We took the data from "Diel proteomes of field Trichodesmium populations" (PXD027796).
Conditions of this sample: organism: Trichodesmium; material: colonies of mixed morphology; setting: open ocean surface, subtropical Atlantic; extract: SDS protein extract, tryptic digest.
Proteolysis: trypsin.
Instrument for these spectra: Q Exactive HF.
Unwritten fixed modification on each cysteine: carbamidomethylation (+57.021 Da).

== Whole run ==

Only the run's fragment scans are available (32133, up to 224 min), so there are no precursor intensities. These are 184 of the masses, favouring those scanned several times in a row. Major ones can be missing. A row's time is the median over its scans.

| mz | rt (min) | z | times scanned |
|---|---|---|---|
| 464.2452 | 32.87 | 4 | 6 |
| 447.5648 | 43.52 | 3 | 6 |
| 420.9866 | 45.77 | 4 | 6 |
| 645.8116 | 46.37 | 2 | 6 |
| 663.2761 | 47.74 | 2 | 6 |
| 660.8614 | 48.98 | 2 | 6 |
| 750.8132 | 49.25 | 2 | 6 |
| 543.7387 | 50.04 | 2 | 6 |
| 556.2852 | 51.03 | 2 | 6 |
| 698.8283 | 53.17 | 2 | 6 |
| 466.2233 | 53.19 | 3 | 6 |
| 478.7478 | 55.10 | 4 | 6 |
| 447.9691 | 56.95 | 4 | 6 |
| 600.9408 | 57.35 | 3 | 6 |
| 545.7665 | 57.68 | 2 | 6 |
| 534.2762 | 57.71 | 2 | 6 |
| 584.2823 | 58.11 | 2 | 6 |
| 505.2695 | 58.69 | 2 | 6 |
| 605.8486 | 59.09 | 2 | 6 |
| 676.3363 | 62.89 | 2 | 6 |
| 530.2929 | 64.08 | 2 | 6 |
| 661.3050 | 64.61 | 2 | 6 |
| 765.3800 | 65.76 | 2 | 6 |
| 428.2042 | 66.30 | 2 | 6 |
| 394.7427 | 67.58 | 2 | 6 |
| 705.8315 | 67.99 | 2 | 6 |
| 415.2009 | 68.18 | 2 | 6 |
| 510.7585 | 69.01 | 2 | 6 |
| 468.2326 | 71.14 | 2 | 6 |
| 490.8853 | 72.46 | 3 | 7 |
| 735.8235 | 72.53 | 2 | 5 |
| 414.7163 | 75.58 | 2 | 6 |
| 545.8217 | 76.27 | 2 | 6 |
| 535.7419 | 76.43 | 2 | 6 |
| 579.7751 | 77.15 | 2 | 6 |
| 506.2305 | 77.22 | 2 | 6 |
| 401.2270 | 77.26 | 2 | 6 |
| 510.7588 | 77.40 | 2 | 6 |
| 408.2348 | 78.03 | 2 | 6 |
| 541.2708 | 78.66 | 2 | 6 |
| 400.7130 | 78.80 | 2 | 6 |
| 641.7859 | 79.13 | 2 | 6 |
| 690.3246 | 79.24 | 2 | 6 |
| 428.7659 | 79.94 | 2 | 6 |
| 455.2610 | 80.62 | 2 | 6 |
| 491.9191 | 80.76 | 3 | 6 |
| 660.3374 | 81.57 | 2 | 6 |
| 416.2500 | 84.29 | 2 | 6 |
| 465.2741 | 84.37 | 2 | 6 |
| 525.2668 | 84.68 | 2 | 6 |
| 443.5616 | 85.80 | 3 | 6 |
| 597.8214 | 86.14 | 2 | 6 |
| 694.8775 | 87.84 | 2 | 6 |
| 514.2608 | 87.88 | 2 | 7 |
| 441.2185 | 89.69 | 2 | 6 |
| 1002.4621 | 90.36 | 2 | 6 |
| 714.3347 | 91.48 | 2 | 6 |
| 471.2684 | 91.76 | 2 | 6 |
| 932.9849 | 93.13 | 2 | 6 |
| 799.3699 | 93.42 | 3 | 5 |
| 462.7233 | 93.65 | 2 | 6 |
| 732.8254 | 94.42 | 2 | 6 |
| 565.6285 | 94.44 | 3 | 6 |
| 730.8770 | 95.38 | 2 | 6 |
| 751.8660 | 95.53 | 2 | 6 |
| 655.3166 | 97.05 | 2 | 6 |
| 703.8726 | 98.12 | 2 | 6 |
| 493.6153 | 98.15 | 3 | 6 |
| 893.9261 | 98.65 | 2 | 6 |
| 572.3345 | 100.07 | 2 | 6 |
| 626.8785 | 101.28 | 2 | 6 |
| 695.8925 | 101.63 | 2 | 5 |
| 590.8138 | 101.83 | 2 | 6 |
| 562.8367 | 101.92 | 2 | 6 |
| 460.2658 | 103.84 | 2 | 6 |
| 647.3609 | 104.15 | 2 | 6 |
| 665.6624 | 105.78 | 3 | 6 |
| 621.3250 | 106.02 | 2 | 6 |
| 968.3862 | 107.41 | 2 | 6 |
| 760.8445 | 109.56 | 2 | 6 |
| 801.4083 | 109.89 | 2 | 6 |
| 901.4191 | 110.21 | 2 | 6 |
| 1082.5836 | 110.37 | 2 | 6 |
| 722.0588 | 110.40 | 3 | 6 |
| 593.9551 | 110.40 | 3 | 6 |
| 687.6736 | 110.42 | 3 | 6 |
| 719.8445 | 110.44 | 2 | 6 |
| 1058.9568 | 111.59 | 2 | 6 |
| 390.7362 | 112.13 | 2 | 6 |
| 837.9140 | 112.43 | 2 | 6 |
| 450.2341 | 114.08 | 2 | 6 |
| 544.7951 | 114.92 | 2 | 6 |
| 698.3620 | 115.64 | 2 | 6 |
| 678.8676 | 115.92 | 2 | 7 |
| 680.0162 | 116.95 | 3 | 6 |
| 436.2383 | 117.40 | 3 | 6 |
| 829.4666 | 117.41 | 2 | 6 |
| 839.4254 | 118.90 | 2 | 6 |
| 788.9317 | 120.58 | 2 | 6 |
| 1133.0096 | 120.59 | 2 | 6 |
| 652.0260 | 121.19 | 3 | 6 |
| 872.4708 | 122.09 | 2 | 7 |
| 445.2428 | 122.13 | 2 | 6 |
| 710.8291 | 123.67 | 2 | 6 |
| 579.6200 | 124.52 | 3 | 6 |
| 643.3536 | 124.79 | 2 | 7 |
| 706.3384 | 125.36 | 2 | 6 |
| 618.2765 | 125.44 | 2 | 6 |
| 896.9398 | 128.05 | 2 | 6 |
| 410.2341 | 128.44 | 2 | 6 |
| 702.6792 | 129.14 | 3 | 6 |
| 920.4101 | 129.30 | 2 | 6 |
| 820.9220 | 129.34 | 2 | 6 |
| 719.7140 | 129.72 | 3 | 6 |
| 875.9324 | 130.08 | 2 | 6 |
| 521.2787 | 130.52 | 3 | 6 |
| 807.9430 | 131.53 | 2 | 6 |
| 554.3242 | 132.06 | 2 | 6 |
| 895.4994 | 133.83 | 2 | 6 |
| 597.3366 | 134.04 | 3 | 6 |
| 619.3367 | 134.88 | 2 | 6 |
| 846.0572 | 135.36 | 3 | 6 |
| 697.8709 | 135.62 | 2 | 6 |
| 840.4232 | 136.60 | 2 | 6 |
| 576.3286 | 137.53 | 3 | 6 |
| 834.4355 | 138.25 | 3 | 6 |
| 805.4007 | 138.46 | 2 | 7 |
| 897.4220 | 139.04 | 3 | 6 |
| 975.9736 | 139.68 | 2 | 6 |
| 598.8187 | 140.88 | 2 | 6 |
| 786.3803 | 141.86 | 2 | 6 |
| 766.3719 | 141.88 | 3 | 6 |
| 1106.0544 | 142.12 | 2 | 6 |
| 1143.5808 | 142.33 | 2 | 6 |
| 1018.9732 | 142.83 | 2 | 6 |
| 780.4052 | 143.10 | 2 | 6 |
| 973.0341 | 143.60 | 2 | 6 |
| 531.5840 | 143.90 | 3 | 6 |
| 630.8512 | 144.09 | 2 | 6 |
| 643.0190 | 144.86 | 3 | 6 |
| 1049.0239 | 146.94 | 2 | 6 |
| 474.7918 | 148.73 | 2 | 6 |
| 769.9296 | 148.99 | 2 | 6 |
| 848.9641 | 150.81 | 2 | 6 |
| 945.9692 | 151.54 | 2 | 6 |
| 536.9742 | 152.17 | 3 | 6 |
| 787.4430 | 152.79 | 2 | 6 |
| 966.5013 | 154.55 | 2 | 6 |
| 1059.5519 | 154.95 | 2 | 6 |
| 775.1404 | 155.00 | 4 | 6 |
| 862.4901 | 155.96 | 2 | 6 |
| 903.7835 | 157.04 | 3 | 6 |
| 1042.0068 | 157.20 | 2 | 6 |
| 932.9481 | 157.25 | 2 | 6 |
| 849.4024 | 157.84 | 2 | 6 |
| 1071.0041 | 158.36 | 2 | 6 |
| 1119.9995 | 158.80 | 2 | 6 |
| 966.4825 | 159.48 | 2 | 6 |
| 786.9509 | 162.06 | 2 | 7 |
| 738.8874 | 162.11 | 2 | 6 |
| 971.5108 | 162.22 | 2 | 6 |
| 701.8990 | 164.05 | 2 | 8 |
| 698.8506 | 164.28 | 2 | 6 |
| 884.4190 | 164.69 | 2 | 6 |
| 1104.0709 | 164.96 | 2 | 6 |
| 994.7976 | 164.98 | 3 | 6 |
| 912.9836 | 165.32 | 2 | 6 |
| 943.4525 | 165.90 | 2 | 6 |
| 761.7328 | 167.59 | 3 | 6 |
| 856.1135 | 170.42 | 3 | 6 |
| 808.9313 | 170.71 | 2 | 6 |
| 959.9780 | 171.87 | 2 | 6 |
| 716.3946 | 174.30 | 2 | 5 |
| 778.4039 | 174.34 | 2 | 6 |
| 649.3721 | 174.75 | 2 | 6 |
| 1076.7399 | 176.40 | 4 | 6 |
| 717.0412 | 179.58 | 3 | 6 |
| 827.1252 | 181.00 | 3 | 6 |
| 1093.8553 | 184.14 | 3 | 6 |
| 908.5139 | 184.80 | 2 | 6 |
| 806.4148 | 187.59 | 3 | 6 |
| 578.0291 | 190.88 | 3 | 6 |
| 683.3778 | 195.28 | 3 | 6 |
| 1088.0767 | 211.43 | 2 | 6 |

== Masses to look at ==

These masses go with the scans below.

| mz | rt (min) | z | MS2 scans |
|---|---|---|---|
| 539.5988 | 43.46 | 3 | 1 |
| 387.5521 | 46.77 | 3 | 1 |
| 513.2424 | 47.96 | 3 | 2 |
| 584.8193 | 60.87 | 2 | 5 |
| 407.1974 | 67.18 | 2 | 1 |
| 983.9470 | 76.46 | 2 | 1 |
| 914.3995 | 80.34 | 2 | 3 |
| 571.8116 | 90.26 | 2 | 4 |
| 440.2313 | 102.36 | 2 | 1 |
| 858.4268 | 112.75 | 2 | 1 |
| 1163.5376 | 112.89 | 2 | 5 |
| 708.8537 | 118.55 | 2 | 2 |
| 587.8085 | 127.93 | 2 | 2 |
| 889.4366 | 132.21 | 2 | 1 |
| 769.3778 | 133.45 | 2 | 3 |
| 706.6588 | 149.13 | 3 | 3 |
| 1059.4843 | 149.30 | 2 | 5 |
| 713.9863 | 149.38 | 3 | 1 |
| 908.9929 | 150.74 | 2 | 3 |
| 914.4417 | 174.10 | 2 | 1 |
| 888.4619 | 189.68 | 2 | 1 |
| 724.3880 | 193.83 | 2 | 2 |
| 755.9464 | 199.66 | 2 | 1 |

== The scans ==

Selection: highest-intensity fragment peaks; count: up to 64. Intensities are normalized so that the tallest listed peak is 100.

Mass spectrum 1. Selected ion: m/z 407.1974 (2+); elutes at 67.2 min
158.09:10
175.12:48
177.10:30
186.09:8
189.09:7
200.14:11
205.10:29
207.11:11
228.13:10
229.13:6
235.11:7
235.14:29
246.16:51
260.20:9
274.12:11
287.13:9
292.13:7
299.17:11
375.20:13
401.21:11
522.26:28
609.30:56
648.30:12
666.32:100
Peak annotations:
m/z 175.12: y1
m/z 246.16: y2
m/z 375.20: y3
m/z 522.26: y4
m/z 609.30: y5
m/z 666.32: y6
m/z 205.10: b2
m/z 292.13: b3
m/z 158.09: y1-NH3
m/z 229.13: y2-NH3
m/z 648.30: y6-H2O
m/z 274.12: b3-H2O
m/z 177.10: a2
m/z 207.11: int(SF-CO)
m/z 235.11: int(SF)
Candidate sequences:
  FGSFEAR - 99%

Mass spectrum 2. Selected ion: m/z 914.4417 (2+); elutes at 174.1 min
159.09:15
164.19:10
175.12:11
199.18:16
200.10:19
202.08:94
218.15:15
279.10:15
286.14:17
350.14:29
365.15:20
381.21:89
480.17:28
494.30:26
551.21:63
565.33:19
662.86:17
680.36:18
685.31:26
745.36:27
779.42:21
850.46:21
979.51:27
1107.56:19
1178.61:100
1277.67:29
Peak annotations:
m/z 218.15: y2
m/z 381.21: y3
m/z 494.30: y4
m/z 565.33: y5
m/z 680.36: y6
m/z 779.42: y7
m/z 850.46: y8
m/z 979.51: y9
m/z 1107.56: y10
m/z 1178.61: y11
m/z 1277.67: y12
m/z 202.08: b2
m/z 365.15: b3
m/z 480.17: b4
m/z 551.21: b5
m/z 200.10: int(AQ)
m/z 279.10: int(YD)
m/z 286.14: int(DAV)
m/z 350.14: int(YDA)
Candidate sequences:
  SNYDAVAQEAVDAIYAK - 99%

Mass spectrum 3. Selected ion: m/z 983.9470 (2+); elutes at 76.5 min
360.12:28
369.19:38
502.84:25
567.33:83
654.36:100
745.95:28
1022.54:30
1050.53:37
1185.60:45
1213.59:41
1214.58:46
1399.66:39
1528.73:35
Peak annotations:
m/z 369.19: b3
m/z 567.33: b5
m/z 654.36: b6
m/z 1050.53: b11
m/z 1213.59: b12
m/z 1399.66: b14
m/z 1022.54: a11
m/z 1185.60: a12
Candidate sequences:
  RPDVVSPGGNAYGEEM(ox)TAT - 90%

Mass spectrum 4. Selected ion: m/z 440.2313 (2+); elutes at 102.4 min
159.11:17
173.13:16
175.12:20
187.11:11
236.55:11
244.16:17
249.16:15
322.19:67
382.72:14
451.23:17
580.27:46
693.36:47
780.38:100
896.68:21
Peak annotations:
m/z 175.12: y1
m/z 322.19: y2
m/z 451.23: y3
m/z 580.27: y4
m/z 693.36: y5
m/z 780.38: y6
m/z 187.11: b2
m/z 159.11: a2
Candidate sequences:
  VSLEEFR - 99%

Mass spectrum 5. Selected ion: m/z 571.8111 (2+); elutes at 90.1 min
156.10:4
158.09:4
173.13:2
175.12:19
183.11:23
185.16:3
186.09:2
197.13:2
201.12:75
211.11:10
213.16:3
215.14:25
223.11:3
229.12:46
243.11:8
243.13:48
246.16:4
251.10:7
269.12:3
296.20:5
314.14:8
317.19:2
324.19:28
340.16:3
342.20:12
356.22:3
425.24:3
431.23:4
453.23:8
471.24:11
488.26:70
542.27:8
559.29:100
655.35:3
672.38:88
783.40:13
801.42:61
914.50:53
Peak annotations:
m/z 175.12: y1
m/z 246.16: y2
m/z 317.19: y3
m/z 431.23: y4
m/z 488.26: y5
m/z 559.29: y6
m/z 672.38: y7
m/z 801.42: y8
m/z 914.50: y9
m/z 229.12: b2
m/z 342.20: b3
m/z 471.24: b4
m/z 158.09: y1-NH3
m/z 542.27: y6-NH3
m/z 783.40: y8-H2O
m/z 211.11: b2-H2O
m/z 324.19: b3-H2O
m/z 453.23: b4-H2O
m/z 201.12: a2
m/z 185.16: int(VL-CO)
m/z 186.09: int(NA)
m/z 213.16: int(VL)
m/z 215.14: int(LE-CO)
m/z 243.11: int(AGN)
m/z 243.13: int(LE)
m/z 314.14: int(AGNA)
m/z 356.22: int(LEL)
Candidate sequences:
  EVLELAGNAAR - 99%

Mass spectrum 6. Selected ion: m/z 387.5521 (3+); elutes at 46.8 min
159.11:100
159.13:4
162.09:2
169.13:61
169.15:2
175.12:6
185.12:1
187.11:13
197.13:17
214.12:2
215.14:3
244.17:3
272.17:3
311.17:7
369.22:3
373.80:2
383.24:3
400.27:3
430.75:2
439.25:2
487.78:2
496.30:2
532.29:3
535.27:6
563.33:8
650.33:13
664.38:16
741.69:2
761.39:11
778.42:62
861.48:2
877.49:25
Peak annotations:
m/z 244.17: y2
m/z 400.27: y3
m/z 563.33: y4
m/z 664.38: y5
m/z 778.42: y6
m/z 877.49: y7
m/z 439.25: y7++
m/z 487.78: y8++
m/z 187.11: b2
m/z 761.39: b7
m/z 383.24: y3-NH3
m/z 159.11: a2
m/z 169.13: int(VP-CO)
m/z 197.13: int(VP)
m/z 214.12: int(VN)
m/z 311.17: int(PVN)
m/z 535.27: int(NTYR)
Candidate sequences:
  SVPVNTYRPK - 99%

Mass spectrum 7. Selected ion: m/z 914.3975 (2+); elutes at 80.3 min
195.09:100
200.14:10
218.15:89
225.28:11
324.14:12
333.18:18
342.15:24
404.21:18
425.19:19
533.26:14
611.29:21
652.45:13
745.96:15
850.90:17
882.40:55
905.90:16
Peak annotations:
m/z 218.15: y2
m/z 333.18: y3
m/z 404.21: y4
m/z 533.26: y5
m/z 195.09: b2
m/z 342.15: b3
m/z 200.14: y2-H2O
m/z 324.14: b3-H2O
m/z 425.19: b4-H2O
m/z 611.29: b6-H2O
m/z 882.40: parent-CH4SO++
Candidate sequences:
  HGFTSVM(ox)M(ox)DGSLEADAK - 90%

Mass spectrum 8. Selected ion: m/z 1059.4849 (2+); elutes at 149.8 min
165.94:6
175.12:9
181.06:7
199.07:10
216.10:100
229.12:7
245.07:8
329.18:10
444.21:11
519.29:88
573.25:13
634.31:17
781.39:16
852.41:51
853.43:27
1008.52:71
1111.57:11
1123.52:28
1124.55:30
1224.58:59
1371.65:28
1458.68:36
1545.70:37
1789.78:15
Peak annotations:
m/z 175.12: y1
m/z 519.29: y5
m/z 634.31: y6
m/z 781.39: y7
m/z 852.41: y8
m/z 1008.52: y10
m/z 1123.52: y11
m/z 1224.58: y12
m/z 1371.65: y13
m/z 1458.68: y14
m/z 1545.70: y15
m/z 1789.78: y17
m/z 216.10: b2
m/z 329.18: b3
m/z 444.21: b4
m/z 573.25: b5
m/z 199.07: b2-NH3
m/z 229.12: int(ID)
m/z 245.07: int(DE)
Candidate sequences:
  SQIDESSFTDGVAFDGSSIR - 99%

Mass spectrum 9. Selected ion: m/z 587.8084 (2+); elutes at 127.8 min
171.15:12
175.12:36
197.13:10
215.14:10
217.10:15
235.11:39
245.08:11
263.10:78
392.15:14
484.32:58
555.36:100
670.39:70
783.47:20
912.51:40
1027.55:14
Peak annotations:
m/z 175.12: y1
m/z 484.32: y4
m/z 555.36: y5
m/z 670.39: y6
m/z 783.47: y7
m/z 912.51: y8
m/z 1027.55: y9
m/z 263.10: b2
m/z 392.15: b3
m/z 235.11: a2
m/z 197.13: int(PV)
m/z 245.08: int(DE)
Candidate sequences:
  FDELDAPVLR - 98%

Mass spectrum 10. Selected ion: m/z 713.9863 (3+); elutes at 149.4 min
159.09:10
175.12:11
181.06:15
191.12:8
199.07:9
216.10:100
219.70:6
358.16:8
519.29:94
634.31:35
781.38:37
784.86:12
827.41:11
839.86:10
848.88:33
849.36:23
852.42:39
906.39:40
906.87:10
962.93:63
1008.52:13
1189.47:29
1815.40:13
Relative to scan 8, this peptide measures about 21.98 Da heavier. The peaks in common include scan 8's b2, y1, y5, y6, y7, y8 and y10.
Peak annotations:
m/z 175.12: y1
m/z 519.29: y5
m/z 634.31: y6
m/z 781.38: y7
m/z 852.42: y8
m/z 1008.52: y10
m/z 848.88: y16++
m/z 906.39: y17++
m/z 962.93: y18++
m/z 216.10: b2
m/z 1189.47: b11
m/z 839.86: y16-H2O++
m/z 199.07: b2-NH3
Candidate sequences:
  SQIDESSFTDGVAFDGSSIR + a sodium ion in place of a proton (+21.982 Da) (site open) - 90%

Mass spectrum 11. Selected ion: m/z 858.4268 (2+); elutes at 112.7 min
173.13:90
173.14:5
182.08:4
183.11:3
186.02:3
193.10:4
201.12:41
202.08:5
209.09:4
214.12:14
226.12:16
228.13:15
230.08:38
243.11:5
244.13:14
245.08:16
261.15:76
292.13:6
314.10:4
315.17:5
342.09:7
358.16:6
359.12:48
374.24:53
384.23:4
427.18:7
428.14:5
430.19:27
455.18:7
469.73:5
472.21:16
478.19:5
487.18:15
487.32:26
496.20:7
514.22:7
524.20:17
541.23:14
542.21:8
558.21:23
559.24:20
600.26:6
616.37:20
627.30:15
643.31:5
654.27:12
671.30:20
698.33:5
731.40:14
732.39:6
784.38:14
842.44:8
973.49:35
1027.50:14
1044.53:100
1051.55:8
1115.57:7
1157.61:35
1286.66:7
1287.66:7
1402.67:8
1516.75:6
Peak annotations:
m/z 261.15: y2
m/z 374.24: y3
m/z 616.37: y5
m/z 731.40: y6
m/z 973.49: y8
m/z 1044.53: y9
m/z 1157.61: y10
m/z 1286.66: y11
m/z 201.12: b2
m/z 315.17: b3
m/z 430.19: b4
m/z 559.24: b5
m/z 244.13: y2-NH3
m/z 1027.50: y9-NH3
m/z 183.11: b2-H2O
m/z 541.23: b5-H2O
m/z 542.21: b5-NH3
m/z 173.13: a2
m/z 202.08: int(ND-CO)
m/z 228.13: int(LN)
m/z 230.08: int(ND)
m/z 243.11: int(NQ)
m/z 245.08: int(DE)
m/z 358.16: int(DEI)
m/z 359.12: int(NDE)
m/z 472.21: int(LNDE)
m/z 1287.66: y11 13C
Candidate sequences:
  SLNDEIANQDE(me)VINK - 40%

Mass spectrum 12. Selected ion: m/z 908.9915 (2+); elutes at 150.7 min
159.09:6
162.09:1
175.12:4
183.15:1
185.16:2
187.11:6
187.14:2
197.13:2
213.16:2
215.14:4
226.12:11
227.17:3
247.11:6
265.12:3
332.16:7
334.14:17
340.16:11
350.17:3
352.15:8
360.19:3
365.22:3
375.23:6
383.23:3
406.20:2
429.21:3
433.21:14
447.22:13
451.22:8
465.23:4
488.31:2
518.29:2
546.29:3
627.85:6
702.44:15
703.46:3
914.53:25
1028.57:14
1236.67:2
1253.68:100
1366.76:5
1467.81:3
Peak annotations:
m/z 175.12: y1
m/z 375.23: y3
m/z 488.31: y4
m/z 702.44: y6
m/z 914.53: y8
m/z 1028.57: y9
m/z 1253.68: y11
m/z 1366.76: y12
m/z 1467.81: y13
m/z 187.11: b2
m/z 350.17: b3
m/z 451.22: b4
m/z 1236.67: y11-NH3
m/z 332.16: b3-H2O
m/z 433.21: b4-H2O
m/z 546.29: b5-H2O
m/z 187.14: int(TL-CO)
m/z 197.13: int(TL-H2O)
m/z 215.14: int(TL)
m/z 226.12: int(PQ)
m/z 227.17: int(II)
m/z 247.11: int(YT-H2O)
m/z 265.12: int(YT)
m/z 334.14: int(SYT-H2O)
m/z 340.16: int(PQN)
m/z 352.15: int(SYT)
m/z 465.23: int(SYTL)
Candidate sequences:
  VSYTLPQNPDTIITVR - 99%

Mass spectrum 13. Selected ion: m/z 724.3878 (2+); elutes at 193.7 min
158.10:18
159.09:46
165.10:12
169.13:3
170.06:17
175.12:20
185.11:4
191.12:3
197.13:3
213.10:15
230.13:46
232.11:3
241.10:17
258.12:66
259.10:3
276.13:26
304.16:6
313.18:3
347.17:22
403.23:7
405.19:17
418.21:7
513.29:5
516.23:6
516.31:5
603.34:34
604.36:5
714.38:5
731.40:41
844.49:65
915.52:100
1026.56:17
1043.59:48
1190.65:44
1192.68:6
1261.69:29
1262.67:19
Peak annotations:
m/z 175.12: y1
m/z 304.16: y2
m/z 403.23: y3
m/z 516.31: y4
m/z 603.34: y5
m/z 731.40: y6
m/z 844.49: y7
m/z 915.52: y8
m/z 1043.59: y9
m/z 1190.65: y10
m/z 1261.69: y11
m/z 258.12: b2
m/z 405.19: b3
m/z 714.38: y6-NH3
m/z 1026.56: y9-NH3
m/z 513.29: y9-H2O++
m/z 516.23: b4-NH3
m/z 230.13: a2
m/z 276.13: int(FQ)
m/z 347.17: int(AFQ)
m/z 418.21: int(AFQA)
m/z 159.09: imm(W)
Candidate sequences:
  WAFQALQSLVER - 99%

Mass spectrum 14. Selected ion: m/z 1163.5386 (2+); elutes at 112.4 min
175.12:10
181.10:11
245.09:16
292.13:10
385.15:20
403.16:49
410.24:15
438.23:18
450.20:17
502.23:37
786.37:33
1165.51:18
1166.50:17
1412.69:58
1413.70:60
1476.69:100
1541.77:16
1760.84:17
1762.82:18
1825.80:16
Peak annotations:
m/z 175.12: y1
m/z 1165.51: y10
m/z 1476.69: y13
m/z 245.09: b2
m/z 403.16: b4
m/z 502.23: b5
m/z 1412.69: y13-CH4SO
m/z 1760.84: y16-CH4SO
m/z 181.10: b2-CH4SO
m/z 385.15: b4-H2O
m/z 438.23: b5-CH4SO
m/z 786.37: b8-CH4SO
m/z 292.13: int(YQ)
m/z 1413.70: y13-CH4SO 13C
Candidate sequences:
  M(ox)PSAVGYQPTLGTEM(ox)GELQER - 35%

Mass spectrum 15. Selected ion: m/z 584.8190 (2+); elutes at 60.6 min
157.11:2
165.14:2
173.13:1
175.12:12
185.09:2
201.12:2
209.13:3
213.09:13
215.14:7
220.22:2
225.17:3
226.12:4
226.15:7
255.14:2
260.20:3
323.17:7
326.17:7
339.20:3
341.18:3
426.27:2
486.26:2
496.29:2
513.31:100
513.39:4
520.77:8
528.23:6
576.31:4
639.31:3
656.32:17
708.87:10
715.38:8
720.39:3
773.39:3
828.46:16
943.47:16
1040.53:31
Peak annotations:
m/z 175.12: y1
m/z 513.31: y4
m/z 715.38: y6
m/z 828.46: y7
m/z 943.47: y8
m/z 1040.53: y9
m/z 520.77: y9++
m/z 226.15: b2
m/z 341.18: b3
m/z 656.32: b6
m/z 157.11: y1-H2O
m/z 496.29: y4-NH3
m/z 209.13: b2-NH3
m/z 323.17: b3-H2O
m/z 173.13: int(LS-CO)
m/z 185.09: int(PD-CO)
m/z 201.12: int(LS)
m/z 213.09: int(PD)
m/z 226.12: int(PQ)
m/z 326.17: int(PDL)
m/z 339.20: int(PQL)
m/z 528.23: int(PDLSD)
Candidate sequences:
  KPDLSDPQLR - 99%

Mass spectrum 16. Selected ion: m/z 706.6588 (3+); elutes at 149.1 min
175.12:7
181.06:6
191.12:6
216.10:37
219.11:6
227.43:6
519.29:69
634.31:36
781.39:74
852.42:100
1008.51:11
Same neutral mass as scan 8, in a different charge state. The peaks in common include scan 8's b2, y1, y5, y6, y7, y8 and y10.
Peak annotations:
m/z 175.12: y1
m/z 519.29: y5
m/z 634.31: y6
m/z 781.39: y7
m/z 852.42: y8
m/z 1008.51: y10
m/z 216.10: b2
m/z 191.12: int(AF-CO)
m/z 219.11: int(AF)
Candidate sequences:
  SQIDESSFTDGVAFDGSSIR - 90%

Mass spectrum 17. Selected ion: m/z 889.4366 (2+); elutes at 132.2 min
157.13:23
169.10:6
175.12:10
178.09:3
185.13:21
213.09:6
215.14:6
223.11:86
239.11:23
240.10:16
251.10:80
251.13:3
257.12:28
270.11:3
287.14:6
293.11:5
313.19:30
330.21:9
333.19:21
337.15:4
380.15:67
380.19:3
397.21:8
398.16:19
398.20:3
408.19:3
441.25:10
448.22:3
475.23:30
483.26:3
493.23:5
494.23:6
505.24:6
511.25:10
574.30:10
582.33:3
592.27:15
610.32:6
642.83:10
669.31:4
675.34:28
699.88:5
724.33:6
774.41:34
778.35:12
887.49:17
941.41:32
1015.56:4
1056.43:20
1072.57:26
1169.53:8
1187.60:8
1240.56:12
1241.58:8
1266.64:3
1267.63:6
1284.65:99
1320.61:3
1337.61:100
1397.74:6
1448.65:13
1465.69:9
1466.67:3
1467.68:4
Peak annotations:
m/z 175.12: y1
m/z 475.23: y4
m/z 675.34: y6
m/z 887.49: y8
m/z 1015.56: y9
m/z 1072.57: y10
m/z 1187.60: y11
m/z 1284.65: y12
m/z 642.83: y12++
m/z 1397.74: y13
m/z 251.10: b2
m/z 380.15: b3
m/z 493.23: b4
m/z 287.14: y2-NH3
m/z 1266.64: y12-H2O
m/z 1267.63: y12-NH3
m/z 223.11: a2
m/z 213.09: int(PD)
m/z 270.11: int(PDG)
m/z 293.11: int(YE)
m/z 398.16: int(PDGQ)
m/z 610.32: int(PDGQVI)
Candidate sequences:
  SYELPDGQVISIGNER with an M+1 precursor - 80%
  SYELPDGQVVTIGNER with an M+1 precursor - 10%
Different peptides fit this precursor.

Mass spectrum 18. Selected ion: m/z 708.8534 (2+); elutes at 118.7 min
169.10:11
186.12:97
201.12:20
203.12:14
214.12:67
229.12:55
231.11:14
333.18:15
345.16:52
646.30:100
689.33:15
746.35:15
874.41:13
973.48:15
Peak annotations:
m/z 333.18: y3
m/z 646.30: y6
m/z 874.41: y8
m/z 973.48: y9
m/z 214.12: b2
m/z 345.16: b3
m/z 186.12: a2
m/z 201.12: int(LD-CO)
m/z 203.12: int(VM-CO)
m/z 229.12: int(LD)
m/z 231.11: int(VM)
Candidate sequences:
  NVMVVLDPSEEGK - 99%

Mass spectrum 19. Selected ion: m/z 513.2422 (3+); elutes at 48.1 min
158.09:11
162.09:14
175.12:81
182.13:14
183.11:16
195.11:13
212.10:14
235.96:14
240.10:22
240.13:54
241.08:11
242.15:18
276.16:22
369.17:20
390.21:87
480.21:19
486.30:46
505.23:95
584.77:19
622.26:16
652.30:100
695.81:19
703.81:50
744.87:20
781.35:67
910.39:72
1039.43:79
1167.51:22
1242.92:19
Peak annotations:
m/z 175.12: y1
m/z 276.16: y2
m/z 390.21: y3
m/z 505.23: y4
m/z 652.30: y5
m/z 781.35: y6
m/z 910.39: y7
m/z 1039.43: y8
m/z 1167.51: y9
m/z 242.15: b2
m/z 158.09: y1-NH3
m/z 703.81: y11-H2O++
Candidate sequences:
  IQEKEEEFDNTR - 80%
  LQEKEEEFDNTR - 15%
These differ only by I and L, which have the same mass.

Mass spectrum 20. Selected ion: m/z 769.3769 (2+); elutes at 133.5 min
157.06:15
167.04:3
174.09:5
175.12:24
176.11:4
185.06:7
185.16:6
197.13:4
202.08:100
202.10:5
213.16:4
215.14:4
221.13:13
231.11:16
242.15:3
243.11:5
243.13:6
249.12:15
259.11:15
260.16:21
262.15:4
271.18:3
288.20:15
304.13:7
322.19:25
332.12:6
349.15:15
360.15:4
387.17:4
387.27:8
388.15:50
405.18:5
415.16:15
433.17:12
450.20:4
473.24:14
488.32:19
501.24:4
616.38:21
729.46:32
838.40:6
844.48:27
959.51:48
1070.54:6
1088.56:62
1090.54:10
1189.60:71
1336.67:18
Peak annotations:
m/z 175.12: y1
m/z 288.20: y2
m/z 387.27: y3
m/z 488.32: y4
m/z 616.38: y5
m/z 729.46: y6
m/z 844.48: y7
m/z 959.51: y8
m/z 1088.56: y9
m/z 1189.60: y10
m/z 1336.67: y11
m/z 202.08: b2
m/z 349.15: b3
m/z 450.20: b4
m/z 271.18: y2-NH3
m/z 1070.54: y9-H2O
m/z 185.06: b2-NH3
m/z 332.12: b3-NH3
m/z 433.17: b4-NH3
m/z 174.09: a2
m/z 185.16: int(VI-CO)
m/z 213.16: int(VI)
m/z 221.13: int(FT-CO)
m/z 231.11: int(FT-H2O)
m/z 242.15: int(LQ)
m/z 249.12: int(FT)
Candidate sequences:
  SNFTEDDLQTVIR - 99%

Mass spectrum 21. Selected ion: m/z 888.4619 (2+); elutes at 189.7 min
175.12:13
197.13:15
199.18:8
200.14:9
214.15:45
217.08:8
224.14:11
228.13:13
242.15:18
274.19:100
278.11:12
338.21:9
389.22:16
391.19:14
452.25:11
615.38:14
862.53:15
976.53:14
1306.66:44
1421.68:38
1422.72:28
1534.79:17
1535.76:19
Peak annotations: nothing assigned
Candidate sequences: no confident match

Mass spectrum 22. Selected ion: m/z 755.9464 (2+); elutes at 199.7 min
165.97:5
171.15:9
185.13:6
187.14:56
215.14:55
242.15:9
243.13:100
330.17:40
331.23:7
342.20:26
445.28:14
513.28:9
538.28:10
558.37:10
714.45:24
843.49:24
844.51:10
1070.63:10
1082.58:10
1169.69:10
Peak annotations:
m/z 331.23: y3
m/z 445.28: y4
m/z 558.37: y5
m/z 714.45: y7
m/z 843.49: y8
m/z 1070.63: y10
m/z 1169.69: y11
m/z 243.13: b2
m/z 342.20: b3
m/z 538.28: b5-NH3
m/z 215.14: a2
m/z 185.13: int(AL)
Candidate sequences:
  IEVVNLEGVINALK - 99%

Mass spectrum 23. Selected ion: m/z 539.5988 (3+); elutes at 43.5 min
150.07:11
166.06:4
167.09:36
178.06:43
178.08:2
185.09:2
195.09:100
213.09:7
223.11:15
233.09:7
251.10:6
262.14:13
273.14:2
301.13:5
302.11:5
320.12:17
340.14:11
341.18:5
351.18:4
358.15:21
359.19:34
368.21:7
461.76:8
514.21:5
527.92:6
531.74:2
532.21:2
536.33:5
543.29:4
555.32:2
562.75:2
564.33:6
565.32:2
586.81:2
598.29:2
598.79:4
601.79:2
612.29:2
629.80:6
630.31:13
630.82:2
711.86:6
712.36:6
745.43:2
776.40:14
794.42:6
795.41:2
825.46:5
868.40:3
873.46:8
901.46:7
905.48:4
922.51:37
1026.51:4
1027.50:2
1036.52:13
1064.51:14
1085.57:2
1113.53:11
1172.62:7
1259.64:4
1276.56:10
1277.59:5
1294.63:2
Peak annotations:
m/z 262.14: y2
m/z 359.19: y3
m/z 555.32: y5
m/z 825.46: y7
m/z 922.51: y8
m/z 461.76: y8++
m/z 1085.57: y9
m/z 543.29: y9++
m/z 1172.62: y10
m/z 586.81: y10++
m/z 1259.64: y11
m/z 711.86: y12++
m/z 195.09: b2
m/z 358.15: b3
m/z 532.21: b5
m/z 531.74: b9++
m/z 629.80: b11++
m/z 341.18: y3-H2O
m/z 905.48: y8-NH3
m/z 340.14: b3-H2O
m/z 167.09: a2
m/z 185.09: int(PD-CO)
m/z 213.09: int(PD)
m/z 223.11: int(YS-CO)
m/z 233.09: int(YS-H2O)
m/z 251.10: int(YS)
m/z 273.14: int(HY-CO)
m/z 301.13: int(HY)
m/z 368.21: int(PNR)
m/z 564.33: int(PNRPV)
m/z 712.36: y12++ 13C
Candidate sequences:
  GHYSSYPNRPVPDK - 99%

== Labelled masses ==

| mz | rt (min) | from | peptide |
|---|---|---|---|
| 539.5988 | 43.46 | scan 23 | GHYSSYPNRPVPDK |
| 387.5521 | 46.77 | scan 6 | SVPVNTYRPK |
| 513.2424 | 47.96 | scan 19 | IQEKEEEFDNTR (I or L uncertain) |
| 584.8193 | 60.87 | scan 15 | KPDLSDPQLR |
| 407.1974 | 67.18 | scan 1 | FGSFEAR |
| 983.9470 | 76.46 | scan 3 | RPDVVSPGGNAYGEEM(ox)TAT |
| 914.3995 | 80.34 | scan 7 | HGFTSVM(ox)M(ox)DGSLEADAK |
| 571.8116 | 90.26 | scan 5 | EVLELAGNAAR |
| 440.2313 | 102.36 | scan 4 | VSLEEFR |
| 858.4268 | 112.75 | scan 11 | SLNDEIANQDE(me)VINK (only a guess) |
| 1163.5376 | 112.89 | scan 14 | M(ox)PSAVGYQPTLGTEM(ox)GELQER (only a guess) |
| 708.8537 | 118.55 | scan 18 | NVMVVLDPSEEGK |
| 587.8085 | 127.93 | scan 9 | FDELDAPVLR |
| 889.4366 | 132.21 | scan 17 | SYELPDGQVISIGNER with an M+1 precursor (uncertain) |
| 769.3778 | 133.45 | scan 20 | SNFTEDDLQTVIR |
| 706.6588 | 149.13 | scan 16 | SQIDESSFTDGVAFDGSSIR |
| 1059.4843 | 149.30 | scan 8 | SQIDESSFTDGVAFDGSSIR |
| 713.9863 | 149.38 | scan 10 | SQIDESSFTDGVAFDGSSIR with a sodium ion in place of a proton (+21.982 Da) (unlocalised) |
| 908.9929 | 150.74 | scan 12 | VSYTLPQNPDTIITVR |
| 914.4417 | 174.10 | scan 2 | SNYDAVAQEAVDAIYAK |
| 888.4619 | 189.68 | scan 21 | unassigned |
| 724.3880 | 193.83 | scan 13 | WAFQALQSLVER |
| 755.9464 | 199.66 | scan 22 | IEVVNLEGVINALK |